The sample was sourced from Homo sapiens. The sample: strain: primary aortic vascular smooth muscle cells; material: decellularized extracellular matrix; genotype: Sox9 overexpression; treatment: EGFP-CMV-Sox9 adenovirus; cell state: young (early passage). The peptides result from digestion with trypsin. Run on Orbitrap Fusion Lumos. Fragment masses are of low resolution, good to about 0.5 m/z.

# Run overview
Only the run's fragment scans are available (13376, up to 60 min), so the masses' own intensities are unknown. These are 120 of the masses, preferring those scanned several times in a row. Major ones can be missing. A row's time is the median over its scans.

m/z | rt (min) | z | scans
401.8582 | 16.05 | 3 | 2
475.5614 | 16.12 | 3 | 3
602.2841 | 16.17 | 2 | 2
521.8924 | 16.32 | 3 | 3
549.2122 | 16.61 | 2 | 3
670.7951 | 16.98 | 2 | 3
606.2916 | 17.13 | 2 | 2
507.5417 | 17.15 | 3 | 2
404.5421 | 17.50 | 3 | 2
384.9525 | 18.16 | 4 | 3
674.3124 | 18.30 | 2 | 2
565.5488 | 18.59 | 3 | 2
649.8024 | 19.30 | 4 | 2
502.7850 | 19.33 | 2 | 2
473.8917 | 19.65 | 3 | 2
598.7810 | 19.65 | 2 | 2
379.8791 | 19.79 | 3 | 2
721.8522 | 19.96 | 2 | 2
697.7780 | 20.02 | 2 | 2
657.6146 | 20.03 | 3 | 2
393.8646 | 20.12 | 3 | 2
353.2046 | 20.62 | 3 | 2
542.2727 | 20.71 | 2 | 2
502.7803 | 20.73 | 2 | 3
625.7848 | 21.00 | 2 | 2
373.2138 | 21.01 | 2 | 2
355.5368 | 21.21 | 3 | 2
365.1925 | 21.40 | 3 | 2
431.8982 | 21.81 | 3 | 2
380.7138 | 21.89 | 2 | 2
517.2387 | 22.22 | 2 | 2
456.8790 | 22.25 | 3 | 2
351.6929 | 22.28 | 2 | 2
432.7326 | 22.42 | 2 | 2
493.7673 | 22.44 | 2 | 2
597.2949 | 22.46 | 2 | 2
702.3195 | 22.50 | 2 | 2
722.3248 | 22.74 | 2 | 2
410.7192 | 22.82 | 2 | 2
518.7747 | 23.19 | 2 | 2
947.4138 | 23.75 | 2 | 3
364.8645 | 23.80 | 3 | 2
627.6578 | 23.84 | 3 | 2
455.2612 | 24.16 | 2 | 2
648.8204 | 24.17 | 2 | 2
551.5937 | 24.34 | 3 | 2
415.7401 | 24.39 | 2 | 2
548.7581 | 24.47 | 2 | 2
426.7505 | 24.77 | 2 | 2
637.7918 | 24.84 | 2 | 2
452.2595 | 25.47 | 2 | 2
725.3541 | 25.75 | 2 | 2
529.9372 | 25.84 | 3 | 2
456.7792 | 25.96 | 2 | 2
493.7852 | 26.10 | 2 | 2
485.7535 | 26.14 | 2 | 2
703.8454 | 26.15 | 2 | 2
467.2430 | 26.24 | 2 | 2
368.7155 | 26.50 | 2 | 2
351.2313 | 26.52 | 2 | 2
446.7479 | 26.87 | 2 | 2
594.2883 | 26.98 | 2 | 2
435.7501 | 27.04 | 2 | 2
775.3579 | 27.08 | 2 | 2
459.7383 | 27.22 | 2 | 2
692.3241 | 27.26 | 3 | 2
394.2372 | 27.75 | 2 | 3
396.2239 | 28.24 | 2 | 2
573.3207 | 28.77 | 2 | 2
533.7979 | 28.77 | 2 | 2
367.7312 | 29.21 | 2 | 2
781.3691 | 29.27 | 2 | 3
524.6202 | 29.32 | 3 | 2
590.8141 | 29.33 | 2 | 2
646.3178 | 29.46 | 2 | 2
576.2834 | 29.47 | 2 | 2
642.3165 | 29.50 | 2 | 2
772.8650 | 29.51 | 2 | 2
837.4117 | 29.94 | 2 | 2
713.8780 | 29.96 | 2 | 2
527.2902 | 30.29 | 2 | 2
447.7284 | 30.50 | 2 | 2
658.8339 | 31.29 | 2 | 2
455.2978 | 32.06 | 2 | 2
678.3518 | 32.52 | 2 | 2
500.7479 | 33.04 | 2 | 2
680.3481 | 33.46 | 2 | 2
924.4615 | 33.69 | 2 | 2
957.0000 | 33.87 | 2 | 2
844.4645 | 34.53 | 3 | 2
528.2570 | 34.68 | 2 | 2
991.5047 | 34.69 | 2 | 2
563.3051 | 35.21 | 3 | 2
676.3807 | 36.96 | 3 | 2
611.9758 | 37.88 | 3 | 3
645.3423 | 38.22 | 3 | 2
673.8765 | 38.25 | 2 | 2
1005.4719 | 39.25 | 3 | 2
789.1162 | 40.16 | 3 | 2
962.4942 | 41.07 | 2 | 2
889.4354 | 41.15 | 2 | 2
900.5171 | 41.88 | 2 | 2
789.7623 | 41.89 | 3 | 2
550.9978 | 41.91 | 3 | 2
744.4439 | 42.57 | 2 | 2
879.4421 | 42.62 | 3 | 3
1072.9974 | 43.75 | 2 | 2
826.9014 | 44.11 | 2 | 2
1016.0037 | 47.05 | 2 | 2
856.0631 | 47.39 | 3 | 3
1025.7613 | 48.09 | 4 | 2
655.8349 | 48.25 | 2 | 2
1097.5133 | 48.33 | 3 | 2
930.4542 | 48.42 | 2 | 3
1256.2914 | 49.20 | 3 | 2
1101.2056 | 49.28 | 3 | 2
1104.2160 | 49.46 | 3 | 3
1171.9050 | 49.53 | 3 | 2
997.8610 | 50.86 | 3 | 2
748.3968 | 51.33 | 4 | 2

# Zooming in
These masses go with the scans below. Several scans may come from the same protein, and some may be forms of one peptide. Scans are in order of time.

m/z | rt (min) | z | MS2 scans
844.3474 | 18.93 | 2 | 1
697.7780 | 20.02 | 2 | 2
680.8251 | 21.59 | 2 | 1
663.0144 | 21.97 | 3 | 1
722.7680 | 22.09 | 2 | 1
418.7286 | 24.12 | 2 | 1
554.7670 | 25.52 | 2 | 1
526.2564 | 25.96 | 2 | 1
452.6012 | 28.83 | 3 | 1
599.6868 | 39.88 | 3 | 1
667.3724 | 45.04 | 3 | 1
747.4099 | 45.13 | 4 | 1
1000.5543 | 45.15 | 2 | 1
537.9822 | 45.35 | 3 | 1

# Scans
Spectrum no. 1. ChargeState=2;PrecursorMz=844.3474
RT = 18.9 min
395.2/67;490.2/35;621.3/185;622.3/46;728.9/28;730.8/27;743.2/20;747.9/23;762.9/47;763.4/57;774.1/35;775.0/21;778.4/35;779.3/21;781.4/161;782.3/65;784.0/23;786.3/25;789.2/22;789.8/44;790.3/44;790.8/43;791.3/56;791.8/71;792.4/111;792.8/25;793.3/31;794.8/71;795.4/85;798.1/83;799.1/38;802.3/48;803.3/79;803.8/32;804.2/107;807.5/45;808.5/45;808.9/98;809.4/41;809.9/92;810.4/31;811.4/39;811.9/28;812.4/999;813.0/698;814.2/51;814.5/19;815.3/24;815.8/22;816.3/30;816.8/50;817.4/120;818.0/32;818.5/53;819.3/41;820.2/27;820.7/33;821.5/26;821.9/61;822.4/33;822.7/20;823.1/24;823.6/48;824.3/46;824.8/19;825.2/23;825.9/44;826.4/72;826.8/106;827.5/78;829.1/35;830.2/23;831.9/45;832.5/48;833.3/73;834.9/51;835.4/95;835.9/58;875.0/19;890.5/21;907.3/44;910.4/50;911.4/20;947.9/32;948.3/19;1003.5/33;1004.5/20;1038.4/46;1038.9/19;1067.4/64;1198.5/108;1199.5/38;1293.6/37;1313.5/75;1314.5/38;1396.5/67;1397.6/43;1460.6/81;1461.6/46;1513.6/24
What each peak is: {"y5": 621.3, "y6": 781.4, "y9": 1198.5, "precursor-H2O^2": 835.4, "y11": 1460.6, "y10": 1313.5, "y3": 395.2, "y6 iso1": 782.3, "b8": 1067.4, "y6-H2O": 763.4, "y7": 910.4, "y11 iso1": 1461.6, "y8": 1038.4, "b7": 907.3, "y9 iso1": 1199.5, "y10 iso1": 1314.5, "b10": 1293.6, "b4": 490.2, "b6": 778.4, "b12": 1513.6, "b6 iso1": 779.3, "y7 iso1": 911.4}
Suggested sequence: VKM[Oxidation]DC[Carbamidomethyl]QEC[Carbamidomethyl]PEGYR
Estimated confidence: very strong
Alternative assignments: none in contention

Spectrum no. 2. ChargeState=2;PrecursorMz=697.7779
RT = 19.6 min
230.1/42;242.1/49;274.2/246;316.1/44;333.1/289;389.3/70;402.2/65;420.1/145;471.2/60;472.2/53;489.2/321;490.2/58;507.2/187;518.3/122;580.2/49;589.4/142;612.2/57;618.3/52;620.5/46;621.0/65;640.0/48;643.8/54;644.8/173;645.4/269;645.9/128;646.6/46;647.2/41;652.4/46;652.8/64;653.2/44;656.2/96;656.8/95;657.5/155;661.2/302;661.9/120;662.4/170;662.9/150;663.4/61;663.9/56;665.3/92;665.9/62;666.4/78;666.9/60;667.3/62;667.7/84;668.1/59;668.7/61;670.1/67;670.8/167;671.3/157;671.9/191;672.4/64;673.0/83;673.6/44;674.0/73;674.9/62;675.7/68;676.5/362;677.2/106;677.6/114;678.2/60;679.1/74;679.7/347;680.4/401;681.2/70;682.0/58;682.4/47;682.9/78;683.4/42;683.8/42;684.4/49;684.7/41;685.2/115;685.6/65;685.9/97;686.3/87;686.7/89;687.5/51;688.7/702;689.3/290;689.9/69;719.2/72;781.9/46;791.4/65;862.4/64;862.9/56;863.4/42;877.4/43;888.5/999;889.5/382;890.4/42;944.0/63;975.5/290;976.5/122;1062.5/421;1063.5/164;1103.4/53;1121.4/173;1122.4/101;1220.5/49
What each peak is: {"y8": 888.5, "precursor-H2O^2": 688.7, "y10": 1062.5, "y8 iso1": 889.5, "y6": 676.5, "b4-H2O": 489.2, "y9": 975.5, "b2": 333.1, "y2": 274.2, "b4": 507.2, "b10": 1121.4, "y10 iso1": 1063.5, "b3": 420.1, "y5": 589.4, "y4": 518.3, "y9 iso1": 976.5, "b10 iso1": 1122.4, "b6": 719.2, "y3": 389.3, "b3-H2O": 402.2, "y7": 791.4, "b10-H2O": 1103.4, "b11": 1220.5, "b8": 877.4}
Suggested sequence: [Carbamidomethyl]-C[Carbamidomethyl]DSSPDSAEDVR
Estimated confidence: weak
Alternative assignments: C[Carbamidomethyl]D[Carbamidomethyl]SSPDSAEDVR (very weak)
Too few site-determining ions to place the modification firmly.

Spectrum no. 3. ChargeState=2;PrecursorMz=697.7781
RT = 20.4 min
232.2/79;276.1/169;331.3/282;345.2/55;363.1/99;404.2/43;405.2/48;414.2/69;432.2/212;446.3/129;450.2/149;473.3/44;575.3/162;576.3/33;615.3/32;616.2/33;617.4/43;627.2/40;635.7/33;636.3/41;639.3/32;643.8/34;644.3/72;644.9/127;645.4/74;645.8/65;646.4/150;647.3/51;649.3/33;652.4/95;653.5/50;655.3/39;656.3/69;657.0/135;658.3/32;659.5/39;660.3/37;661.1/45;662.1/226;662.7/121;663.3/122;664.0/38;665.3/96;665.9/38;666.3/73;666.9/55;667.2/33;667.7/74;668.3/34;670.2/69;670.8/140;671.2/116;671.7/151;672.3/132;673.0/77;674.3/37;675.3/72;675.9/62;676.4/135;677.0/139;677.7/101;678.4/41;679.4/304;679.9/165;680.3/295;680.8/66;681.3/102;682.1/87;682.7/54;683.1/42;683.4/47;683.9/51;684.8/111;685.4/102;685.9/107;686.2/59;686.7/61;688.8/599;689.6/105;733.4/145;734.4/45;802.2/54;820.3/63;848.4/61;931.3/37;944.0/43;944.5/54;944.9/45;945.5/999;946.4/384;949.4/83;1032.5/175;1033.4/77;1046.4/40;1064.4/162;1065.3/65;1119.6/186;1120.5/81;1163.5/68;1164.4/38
What each peak is: none made
Suggested sequence: no reliable match

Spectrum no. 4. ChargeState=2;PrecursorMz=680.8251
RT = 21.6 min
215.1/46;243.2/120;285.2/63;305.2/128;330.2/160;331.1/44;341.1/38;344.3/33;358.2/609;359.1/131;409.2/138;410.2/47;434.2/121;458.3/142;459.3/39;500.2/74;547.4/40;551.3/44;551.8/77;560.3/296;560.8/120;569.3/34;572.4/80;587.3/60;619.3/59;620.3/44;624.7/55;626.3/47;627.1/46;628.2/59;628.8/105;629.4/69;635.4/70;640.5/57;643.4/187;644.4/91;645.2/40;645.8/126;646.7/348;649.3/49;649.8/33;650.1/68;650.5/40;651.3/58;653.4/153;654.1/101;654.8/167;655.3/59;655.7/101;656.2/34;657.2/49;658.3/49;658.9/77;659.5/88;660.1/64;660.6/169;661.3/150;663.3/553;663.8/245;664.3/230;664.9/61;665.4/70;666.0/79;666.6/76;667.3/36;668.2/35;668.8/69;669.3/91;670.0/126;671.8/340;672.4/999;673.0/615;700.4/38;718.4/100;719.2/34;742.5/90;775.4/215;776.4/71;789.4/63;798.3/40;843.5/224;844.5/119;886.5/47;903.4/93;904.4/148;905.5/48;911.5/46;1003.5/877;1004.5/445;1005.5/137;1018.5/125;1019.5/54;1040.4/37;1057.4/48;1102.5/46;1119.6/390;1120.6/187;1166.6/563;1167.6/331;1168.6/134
What each peak is: {"y9": 1003.5, "b2": 358.2, "y10": 1166.6, "y9 iso1": 1004.5, "precursor-H2O^2": 671.8, "y10 iso1": 1167.6, "y8": 843.5, "y6": 643.4, "a2": 330.2, "y4": 458.3, "b2 iso1": 359.1, "y8 iso1": 844.5, "b5": 718.4, "b7": 903.4, "y6 iso1": 644.4, "y7": 742.5, "y5": 572.4, "b3-H2O": 500.2, "b6": 789.4, "b4": 619.3, "y6-NH3": 626.3, "b7-NH3": 886.5, "y4 iso1": 459.3, "b5-H2O": 700.4, "b5 iso1": 719.2, "y3-NH3": 344.3}
Suggested sequence: H[Carbamidomethyl]YC[Carbamidomethyl]TVANPVSR
Estimated confidence: moderate
Alternative assignments: [Carbamidomethyl]-HYC[Carbamidomethyl]TVANPVSR (very weak)
Too few site-determining ions to place the modification firmly.

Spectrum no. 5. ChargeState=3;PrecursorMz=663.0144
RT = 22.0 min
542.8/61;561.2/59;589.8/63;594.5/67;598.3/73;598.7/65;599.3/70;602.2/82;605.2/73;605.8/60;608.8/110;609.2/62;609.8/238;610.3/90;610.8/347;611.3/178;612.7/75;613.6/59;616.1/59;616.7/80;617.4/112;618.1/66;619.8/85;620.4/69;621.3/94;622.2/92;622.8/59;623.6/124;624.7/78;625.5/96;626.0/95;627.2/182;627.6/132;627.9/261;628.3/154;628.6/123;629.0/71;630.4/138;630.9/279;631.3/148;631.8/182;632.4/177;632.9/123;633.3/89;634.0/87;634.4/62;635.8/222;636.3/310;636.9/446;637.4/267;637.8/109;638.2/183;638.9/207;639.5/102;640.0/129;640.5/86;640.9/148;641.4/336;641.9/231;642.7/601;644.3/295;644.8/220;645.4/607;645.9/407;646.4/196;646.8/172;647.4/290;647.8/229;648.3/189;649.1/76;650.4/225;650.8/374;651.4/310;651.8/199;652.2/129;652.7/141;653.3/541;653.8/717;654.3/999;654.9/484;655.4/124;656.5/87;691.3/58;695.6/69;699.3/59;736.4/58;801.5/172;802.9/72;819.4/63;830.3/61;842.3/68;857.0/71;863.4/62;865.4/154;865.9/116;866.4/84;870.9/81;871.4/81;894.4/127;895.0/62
What each peak is: {"y5": 645.4}
Suggested sequence: SSKNELHSLSKMLEDLR
Estimated confidence: weak
Alternative assignments: none in contention

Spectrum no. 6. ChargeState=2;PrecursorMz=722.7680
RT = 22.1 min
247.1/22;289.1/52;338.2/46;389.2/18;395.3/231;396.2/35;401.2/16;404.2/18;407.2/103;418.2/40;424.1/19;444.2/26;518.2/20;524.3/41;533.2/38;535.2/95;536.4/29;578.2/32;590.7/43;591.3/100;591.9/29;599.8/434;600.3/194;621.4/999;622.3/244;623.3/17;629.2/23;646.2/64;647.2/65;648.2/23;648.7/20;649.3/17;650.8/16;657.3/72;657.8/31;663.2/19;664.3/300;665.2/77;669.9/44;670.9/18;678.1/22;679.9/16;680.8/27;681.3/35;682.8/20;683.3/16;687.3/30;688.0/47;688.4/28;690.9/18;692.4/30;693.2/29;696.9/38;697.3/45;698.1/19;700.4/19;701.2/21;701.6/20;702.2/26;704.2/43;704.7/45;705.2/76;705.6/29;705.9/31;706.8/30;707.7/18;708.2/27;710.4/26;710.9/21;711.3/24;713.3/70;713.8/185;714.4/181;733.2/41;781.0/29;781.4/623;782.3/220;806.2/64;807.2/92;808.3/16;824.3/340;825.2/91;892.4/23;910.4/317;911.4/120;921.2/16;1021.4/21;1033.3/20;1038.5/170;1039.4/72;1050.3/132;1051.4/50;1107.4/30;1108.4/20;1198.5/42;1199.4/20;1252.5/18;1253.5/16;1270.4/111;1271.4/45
Against scan 1, this peptide measures about 243.16 Da lighter. Recurring here: that scan's y3, y5, y6, y7, y8 and y9. Shifted by that mass: scan 1's b4 to 247.1 (b2 here), b6 to 535.2 (b4 here), b7 to 664.3 (b5 here), b8 to 824.3 (b6 here), b10 to 1050.3 (b8 here).
What each peak is: {"y5": 621.4, "y6": 781.4, "y9^2": 599.8, "b6": 824.3, "y7": 910.4, "b5": 664.3, "y5 iso1": 622.3, "y3": 395.3, "y6 iso1": 782.3, "precursor-H2O^2": 713.8, "y8": 1038.5, "b8": 1050.3, "y7 iso1": 911.4, "b10": 1270.4, "b3": 407.2, "b4": 535.2, "b6-NH3": 807.2, "b6 iso1": 825.2, "b5 iso1": 665.2, "y10^2": 657.3, "y8 iso1": 1039.4, "b5-NH3": 647.2, "b6-H2O": 806.2, "b5-H2O": 646.2, "b8 iso1": 1051.4, "y2": 338.2, "b10 iso1": 1271.4, "y9": 1198.5, "y4": 524.3, "y3 iso1": 396.2, "b9": 1107.4, "b4 iso1": 536.4, "b5-NH3 iso1": 648.2, "y7-H2O": 892.4, "b2": 247.1, "y8-NH3": 1021.4, "y9 iso1": 1199.4, "b8-NH3": 1033.3, "b9 iso1": 1108.4, "b4-NH3": 518.2, "b10-H2O": 1252.5, "b6-NH3 iso1": 808.3}
Suggested sequence: MDC[Carbamidomethyl]QEC[Carbamidomethyl]PEGYR
Estimated confidence: very strong
Alternative assignments: none in contention

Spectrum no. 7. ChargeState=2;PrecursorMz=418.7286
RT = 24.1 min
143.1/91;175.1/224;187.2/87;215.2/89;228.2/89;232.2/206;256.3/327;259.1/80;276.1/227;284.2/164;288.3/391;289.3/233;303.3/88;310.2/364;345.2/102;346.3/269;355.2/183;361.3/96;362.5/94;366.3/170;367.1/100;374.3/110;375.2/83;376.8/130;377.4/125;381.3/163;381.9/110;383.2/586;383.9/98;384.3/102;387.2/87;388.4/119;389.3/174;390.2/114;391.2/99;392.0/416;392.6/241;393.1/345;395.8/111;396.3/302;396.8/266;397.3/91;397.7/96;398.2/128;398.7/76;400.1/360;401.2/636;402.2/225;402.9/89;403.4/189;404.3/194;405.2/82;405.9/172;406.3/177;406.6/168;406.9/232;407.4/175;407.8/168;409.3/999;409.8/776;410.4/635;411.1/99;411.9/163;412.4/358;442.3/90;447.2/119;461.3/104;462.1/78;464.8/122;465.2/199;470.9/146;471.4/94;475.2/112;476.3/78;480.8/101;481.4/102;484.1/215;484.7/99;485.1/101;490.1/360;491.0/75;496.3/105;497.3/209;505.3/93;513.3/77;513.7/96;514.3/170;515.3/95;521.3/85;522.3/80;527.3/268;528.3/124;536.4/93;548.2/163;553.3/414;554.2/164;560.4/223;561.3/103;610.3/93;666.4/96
What each peak is: {"precursor-H2O^2": 409.8, "b5": 490.1, "b3 or y2": 276.1, "b4": 389.3, "b5 iso1": 491.0}
Suggested sequence: FGALTAEK
Estimated confidence: very weak
Alternative assignments: LLGYNEK (very weak)
Different peptides fit this precursor.

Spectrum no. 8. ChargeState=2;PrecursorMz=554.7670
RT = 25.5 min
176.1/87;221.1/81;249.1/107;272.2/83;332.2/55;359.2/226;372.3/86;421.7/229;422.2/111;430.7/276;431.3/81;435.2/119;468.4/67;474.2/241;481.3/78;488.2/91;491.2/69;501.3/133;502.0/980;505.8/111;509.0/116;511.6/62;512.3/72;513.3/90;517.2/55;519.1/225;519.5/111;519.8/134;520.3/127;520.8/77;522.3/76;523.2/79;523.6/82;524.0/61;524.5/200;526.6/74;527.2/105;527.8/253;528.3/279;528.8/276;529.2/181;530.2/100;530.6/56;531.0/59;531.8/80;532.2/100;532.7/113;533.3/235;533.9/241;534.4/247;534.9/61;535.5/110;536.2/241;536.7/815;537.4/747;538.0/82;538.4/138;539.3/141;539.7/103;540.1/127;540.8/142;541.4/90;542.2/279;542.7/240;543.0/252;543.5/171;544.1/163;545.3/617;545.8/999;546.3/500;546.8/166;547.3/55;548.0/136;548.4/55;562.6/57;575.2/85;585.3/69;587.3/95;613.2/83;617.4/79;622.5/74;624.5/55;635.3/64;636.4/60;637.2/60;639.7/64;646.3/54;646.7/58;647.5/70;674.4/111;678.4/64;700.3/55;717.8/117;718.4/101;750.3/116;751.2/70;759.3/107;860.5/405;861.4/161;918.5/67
What each peak is: {"precursor-H2O^2": 545.8, "y7": 860.5, "y4": 474.2, "y3": 359.2, "y7 iso1": 861.4, "b6": 750.3, "b2": 249.1, "y6": 759.3, "y5": 587.3, "y2": 272.2, "a2": 221.1, "b5-H2O": 617.4, "y8^2": 481.3, "b4": 522.3, "b6 iso1": 751.2, "b5": 635.3, "b3-H2O": 332.2}
Suggested sequence: FTTD[Carbamidomethyl]LDSPR
Estimated confidence: strong
Alternative assignments: none in contention

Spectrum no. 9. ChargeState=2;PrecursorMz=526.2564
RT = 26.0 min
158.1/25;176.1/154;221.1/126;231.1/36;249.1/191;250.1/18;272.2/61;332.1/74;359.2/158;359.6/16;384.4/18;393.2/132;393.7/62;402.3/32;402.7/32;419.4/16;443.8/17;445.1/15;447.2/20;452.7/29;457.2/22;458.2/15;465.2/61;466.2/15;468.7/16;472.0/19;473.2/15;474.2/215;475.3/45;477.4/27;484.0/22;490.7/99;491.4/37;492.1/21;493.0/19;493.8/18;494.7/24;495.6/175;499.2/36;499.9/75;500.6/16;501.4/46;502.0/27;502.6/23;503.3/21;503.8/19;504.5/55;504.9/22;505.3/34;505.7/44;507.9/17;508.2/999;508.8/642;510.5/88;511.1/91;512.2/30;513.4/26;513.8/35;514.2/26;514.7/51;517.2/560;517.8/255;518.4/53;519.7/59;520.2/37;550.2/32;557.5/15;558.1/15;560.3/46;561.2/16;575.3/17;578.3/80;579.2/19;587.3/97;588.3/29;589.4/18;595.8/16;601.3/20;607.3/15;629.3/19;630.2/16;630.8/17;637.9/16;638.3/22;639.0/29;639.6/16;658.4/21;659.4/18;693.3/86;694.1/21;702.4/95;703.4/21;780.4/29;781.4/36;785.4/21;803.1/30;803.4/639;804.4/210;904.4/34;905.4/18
Compared with scan 8, this peptide measures about 57.02 Da lighter. The peaks in common include that scan's b2, y2, y3, y4 and y5. Moved by the same mass: that scan's b4 to 465.2, b5 to 578.3, b6 to 693.3, y6 to 702.4, y7 to 803.4.
What each peak is: {"y7": 803.4, "precursor-H2O^2": 517.2, "y4": 474.2, "y7 iso1": 804.4, "b2": 249.1, "y3": 359.2, "y7-H2O^2": 393.2, "a2": 221.1, "y5": 587.3, "y6": 702.4, "b6": 693.3, "b5": 578.3, "b3-H2O": 332.1, "b4": 465.2, "y2": 272.2, "b5-H2O": 560.3, "y4 iso1": 475.3, "b2-H2O": 231.1, "y8": 904.4, "b7": 780.4, "y8^2": 452.7, "y5 iso1": 588.3, "y1-NH3": 158.1, "y4-NH3": 457.2, "y7-H2O": 785.4, "y6 iso1": 703.4, "b6 iso1": 694.1, "b5 iso1": 579.2, "y8 iso1": 905.4, "b5-H2O iso1": 561.2, "b4 iso1": 466.2}
Suggested sequence: FTTDLDSPR
Estimated confidence: very strong
Alternative assignments: none in contention

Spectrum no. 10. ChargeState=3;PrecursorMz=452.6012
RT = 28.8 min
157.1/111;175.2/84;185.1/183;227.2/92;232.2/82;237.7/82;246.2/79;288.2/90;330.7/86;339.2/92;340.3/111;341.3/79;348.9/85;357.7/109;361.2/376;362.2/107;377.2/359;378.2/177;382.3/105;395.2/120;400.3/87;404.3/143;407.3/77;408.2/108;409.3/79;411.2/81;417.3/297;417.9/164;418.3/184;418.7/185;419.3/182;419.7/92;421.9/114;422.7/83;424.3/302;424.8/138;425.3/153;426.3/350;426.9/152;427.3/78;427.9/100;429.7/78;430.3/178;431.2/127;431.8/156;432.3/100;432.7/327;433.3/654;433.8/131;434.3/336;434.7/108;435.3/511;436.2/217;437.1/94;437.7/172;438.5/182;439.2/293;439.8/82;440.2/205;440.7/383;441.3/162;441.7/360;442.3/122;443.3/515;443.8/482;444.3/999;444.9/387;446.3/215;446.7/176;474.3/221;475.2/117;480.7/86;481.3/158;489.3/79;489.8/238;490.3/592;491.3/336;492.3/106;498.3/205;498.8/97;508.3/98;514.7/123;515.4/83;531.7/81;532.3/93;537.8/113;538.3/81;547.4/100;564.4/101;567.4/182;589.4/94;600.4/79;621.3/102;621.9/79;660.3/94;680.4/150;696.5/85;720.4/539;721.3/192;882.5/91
What each peak is: {"y2": 361.2, "b7^2": 377.2, "y3": 474.3, "b9^2": 498.3, "b5": 567.4, "y6^2": 395.2, "y2 iso1": 362.2, "y8^2": 508.3, "y5": 660.3, "b8": 882.5, "y5^2": 330.7, "b6": 696.5, "b6^2": 348.9, "y1": 175.2, "b9-H2O^2": 489.3}
Suggested sequence: KLVILEGELE[Carbamidomethyl]R
Estimated confidence: moderate
Alternative assignments: none in contention

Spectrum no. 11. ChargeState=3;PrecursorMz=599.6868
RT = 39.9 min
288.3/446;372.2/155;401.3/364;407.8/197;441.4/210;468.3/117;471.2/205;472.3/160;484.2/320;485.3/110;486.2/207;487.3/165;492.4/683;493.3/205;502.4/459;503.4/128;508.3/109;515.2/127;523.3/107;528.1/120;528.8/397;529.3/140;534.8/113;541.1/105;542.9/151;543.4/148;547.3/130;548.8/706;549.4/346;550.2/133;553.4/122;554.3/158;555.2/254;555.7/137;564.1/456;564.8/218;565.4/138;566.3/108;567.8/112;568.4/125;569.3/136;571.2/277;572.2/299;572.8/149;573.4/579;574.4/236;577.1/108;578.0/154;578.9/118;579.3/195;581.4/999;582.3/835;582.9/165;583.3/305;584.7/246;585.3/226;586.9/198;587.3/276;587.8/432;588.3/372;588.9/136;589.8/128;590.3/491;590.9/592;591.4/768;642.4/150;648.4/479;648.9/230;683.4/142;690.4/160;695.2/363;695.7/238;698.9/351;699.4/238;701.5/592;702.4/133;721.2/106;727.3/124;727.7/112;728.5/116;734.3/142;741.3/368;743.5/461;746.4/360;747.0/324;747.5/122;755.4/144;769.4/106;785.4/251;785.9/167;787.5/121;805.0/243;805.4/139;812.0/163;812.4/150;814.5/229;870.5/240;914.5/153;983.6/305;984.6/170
What each peak is: {"b9^2": 548.8, "b8^2": 492.4, "y6": 701.5, "y5": 573.4, "b11^2": 648.4, "y4": 502.4, "y2": 288.3, "y9^2": 528.8, "y3": 401.3, "b12^2": 698.9, "b8": 983.6, "b7": 870.5, "y5 iso1": 574.4, "y7": 814.5, "y7^2": 407.8, "b8 iso1": 984.6, "b14^2": 812.0, "b5": 642.4, "b4": 543.4, "y6-H2O": 683.4, "y6 iso1": 702.4, "y4 iso1": 503.4, "y12^2": 721.2}
Suggested sequence: KEVE[Carbamidomethyl]VVEIIQATIIR
Estimated confidence: very weak
Alternative assignments: KE[Carbamidomethyl]VEVVEIIQATIIR (very weak); K[Carbamidomethyl]EVEVVEIIQATIIR (very weak); [Carbamidomethyl]-KEVEVVEIIQATIIR (very weak)
Too few site-determining ions to place the modification firmly.

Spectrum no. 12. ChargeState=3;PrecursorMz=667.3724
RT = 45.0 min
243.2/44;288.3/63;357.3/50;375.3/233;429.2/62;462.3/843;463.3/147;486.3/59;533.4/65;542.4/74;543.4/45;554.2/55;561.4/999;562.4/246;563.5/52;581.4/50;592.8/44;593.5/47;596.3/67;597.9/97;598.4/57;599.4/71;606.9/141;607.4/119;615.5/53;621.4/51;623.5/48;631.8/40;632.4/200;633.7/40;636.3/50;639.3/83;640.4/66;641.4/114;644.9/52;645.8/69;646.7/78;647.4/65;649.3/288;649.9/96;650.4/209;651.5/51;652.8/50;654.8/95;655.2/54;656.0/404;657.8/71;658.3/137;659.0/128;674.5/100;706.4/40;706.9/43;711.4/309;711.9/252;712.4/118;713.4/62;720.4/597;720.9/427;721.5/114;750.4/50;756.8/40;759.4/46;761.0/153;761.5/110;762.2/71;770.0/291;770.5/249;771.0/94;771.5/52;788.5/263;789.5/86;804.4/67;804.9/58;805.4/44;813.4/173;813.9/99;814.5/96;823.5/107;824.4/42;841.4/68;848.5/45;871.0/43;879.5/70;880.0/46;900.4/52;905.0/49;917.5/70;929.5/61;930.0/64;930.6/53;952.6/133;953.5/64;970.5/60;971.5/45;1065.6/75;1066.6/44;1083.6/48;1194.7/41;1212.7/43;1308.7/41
What each peak is: {"y5": 561.4, "y4": 462.3, "b12^2": 720.4, "b12-H2O^2": 711.4, "b13^2": 770.0, "y7": 788.5, "y5 iso1": 562.4, "y3": 375.3, "b14^2 or a7": 813.4, "b13-H2O^2": 761.0, "y4 iso1": 463.3, "b10^2": 606.9, "b8-H2O": 952.6, "y6": 674.5, "b10-H2O^2": 597.9, "b11-H2O^2": 654.8, "y7 iso1": 789.5, "b9^2": 542.4, "b5": 599.4, "y8": 917.5, "y2": 288.3, "b8": 970.5, "y11^2": 644.9, "b5-H2O": 581.4, "b9": 1083.6, "b8 iso1": 971.5, "b2": 243.2, "b10": 1212.7, "b10-H2O": 1194.7}
Suggested sequence: ELLSRLEELENLVSSLR
Estimated confidence: very strong
Alternative assignments: none in contention

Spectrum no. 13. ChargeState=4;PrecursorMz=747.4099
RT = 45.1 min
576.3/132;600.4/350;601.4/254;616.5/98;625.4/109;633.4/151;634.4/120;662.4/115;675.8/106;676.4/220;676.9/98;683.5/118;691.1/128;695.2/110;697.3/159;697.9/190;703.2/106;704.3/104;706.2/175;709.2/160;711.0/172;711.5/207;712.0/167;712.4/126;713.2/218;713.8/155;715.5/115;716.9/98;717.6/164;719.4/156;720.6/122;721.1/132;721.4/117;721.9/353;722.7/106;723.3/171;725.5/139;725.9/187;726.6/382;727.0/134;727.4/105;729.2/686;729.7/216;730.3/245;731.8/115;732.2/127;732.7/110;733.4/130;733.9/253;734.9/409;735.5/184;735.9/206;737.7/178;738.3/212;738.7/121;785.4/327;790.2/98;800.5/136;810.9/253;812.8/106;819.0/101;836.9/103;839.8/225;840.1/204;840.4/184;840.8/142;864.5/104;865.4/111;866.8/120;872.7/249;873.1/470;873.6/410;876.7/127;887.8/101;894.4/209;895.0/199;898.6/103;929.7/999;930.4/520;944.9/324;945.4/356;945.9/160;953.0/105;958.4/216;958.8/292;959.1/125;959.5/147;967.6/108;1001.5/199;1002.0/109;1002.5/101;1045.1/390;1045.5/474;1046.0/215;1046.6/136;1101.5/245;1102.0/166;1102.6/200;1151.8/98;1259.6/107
What each peak is: {"y25^3": 929.7, "y18^2": 1045.5, "y23^3": 873.1, "y7": 873.6, "y19^3": 734.9, "y16^2": 945.4, "b8": 785.4, "y17^2": 1001.5, "y14^2": 836.9, "b9": 898.6}
Suggested sequence: ISGLVTDVISLTDSVQELENKIEKVEK
Estimated confidence: strong
Alternative assignments: none in contention

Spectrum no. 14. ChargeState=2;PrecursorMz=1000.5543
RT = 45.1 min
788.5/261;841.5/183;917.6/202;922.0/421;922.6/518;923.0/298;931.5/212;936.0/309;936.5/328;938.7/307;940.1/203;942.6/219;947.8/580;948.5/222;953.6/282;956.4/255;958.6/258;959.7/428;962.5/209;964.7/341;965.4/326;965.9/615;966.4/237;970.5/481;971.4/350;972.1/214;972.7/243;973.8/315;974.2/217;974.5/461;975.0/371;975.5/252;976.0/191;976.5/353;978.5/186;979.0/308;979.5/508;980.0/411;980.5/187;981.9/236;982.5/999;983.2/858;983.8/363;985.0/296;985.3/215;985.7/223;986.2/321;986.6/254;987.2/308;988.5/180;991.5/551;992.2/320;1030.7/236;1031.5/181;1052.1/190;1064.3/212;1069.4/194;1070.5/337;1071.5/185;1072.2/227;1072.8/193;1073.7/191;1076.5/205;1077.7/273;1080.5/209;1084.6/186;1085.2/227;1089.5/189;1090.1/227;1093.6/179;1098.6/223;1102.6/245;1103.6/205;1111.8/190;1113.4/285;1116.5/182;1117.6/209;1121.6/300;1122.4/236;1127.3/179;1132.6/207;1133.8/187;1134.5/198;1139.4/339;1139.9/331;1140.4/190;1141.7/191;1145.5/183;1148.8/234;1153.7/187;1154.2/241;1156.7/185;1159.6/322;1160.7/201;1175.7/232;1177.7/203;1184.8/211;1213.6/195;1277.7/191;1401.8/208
Same neutral mass as scan 12, in a different charge state and at about the same time. The peaks in common include that scan's b8, y7 and y8.
What each peak is: {"precursor-H2O^2": 991.5, "b8": 970.5, "b8 iso1": 971.4, "y10": 1159.6, "y16^2": 936.0, "y7": 788.5, "y9": 1030.7, "y12": 1401.8, "y8": 917.6, "y10 iso1": 1160.7, "b7": 841.5}
Suggested sequence: ELLSRLEELENLVSSLR
Estimated confidence: strong
Alternative assignments: none in contention

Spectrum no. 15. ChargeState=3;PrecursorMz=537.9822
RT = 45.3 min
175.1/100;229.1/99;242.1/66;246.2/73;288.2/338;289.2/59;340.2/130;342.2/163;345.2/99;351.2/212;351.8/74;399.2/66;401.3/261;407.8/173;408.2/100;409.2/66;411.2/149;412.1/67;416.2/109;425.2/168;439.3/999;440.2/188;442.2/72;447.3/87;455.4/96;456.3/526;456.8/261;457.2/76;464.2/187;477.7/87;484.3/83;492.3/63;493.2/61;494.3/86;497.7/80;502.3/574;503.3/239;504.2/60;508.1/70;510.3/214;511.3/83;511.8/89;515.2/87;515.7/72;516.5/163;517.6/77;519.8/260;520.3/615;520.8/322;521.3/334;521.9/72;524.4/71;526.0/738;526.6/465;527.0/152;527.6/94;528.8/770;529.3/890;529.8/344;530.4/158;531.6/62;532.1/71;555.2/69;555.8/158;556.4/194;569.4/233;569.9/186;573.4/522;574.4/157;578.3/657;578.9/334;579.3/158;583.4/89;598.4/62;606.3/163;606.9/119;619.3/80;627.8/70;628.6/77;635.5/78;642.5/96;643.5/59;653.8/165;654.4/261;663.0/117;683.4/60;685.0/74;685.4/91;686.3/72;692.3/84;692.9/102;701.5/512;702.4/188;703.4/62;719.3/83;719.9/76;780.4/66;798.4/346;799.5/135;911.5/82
What each peak is: {"b4-H2O": 439.3, "y9^2": 529.3, "y10^2": 578.3, "b9^2": 520.3, "y4": 502.3, "b8^2": 456.3, "y5": 573.4, "y6": 701.5, "b7": 798.4, "y2": 288.2, "y3": 401.3, "y4 iso1": 503.3, "y6^2": 351.2, "b4-H2O iso1": 440.2, "y6 iso1": 702.4, "y8^2": 464.2, "y7^2": 407.8, "b11^2": 606.3, "b10^2": 555.8, "y5 iso1": 574.4, "b7 iso1": 799.5, "b3-H2O": 340.2, "b12^2": 663.0, "y1": 175.1, "b2": 229.1, "b6": 685.4, "b8-H2O^2": 447.3, "y12^2": 692.3, "b8": 911.5, "y11^2": 627.8}
Suggested sequence: EVEVVEIIQATIIR
Estimated confidence: very strong
Alternative assignments: none in contention

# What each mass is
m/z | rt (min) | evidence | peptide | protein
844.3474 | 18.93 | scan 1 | VKM[Oxidation]DC[Carbamidomethyl]QEC[Carbamidomethyl]PEGYR | FLNA
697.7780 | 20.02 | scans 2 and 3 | [Carbamidomethyl]-C[Carbamidomethyl]DSSPDSAEDVR (site uncertain) | AHSG of Bos taurus, a contaminant
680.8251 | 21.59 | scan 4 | H[Carbamidomethyl]YC[Carbamidomethyl]TVANPVSR (site uncertain) | MVP
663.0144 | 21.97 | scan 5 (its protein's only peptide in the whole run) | SSKNELHSLSKMLEDLR (uncertain) | CCDC178, if the peptide is right (rests on one peptide)
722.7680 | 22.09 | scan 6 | MDC[Carbamidomethyl]QEC[Carbamidomethyl]PEGYR | FLNA
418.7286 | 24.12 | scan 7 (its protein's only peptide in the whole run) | FGALTAEK (only a guess) | LYPLA2, if the peptide is right (rests on one peptide)
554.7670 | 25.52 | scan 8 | FTTD[Carbamidomethyl]LDSPR | TNC
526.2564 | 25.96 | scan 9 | FTTDLDSPR | TNC
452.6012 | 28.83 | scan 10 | KLVILEGELE[Carbamidomethyl]R (uncertain) | TPM4 (or a close relative), if the peptide is right
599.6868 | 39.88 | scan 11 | KEVE[Carbamidomethyl]VVEIIQATIIR (only a guess) | MVP, if the peptide is right
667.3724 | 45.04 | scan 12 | ELLSRLEELENLVSSLR | TNC
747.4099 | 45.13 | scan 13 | ISGLVTDVISLTDSVQELENKIEKVEK | IKBIP
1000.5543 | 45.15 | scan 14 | ELLSRLEELENLVSSLR | TNC
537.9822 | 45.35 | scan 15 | EVEVVEIIQATIIR | MVP

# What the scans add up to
- Scans 1 and 6: 2 peptides of Filamin-A (FLNA, P21333). These scans cover residues 2472-2484 of its 2647 residues.
- Scans 4 and 15: 2 peptides of Major vault protein (MVP, Q14764). These scans cover residues 57-67 and 156-169 of its 893 residues. Scan 11 may belong here too.
- Scans 8, 9, 12 and 14: 2 peptides of Tenascin (TNC, P24821). These scans cover residues 121-137 and 1883-1891 of its 2201 residues.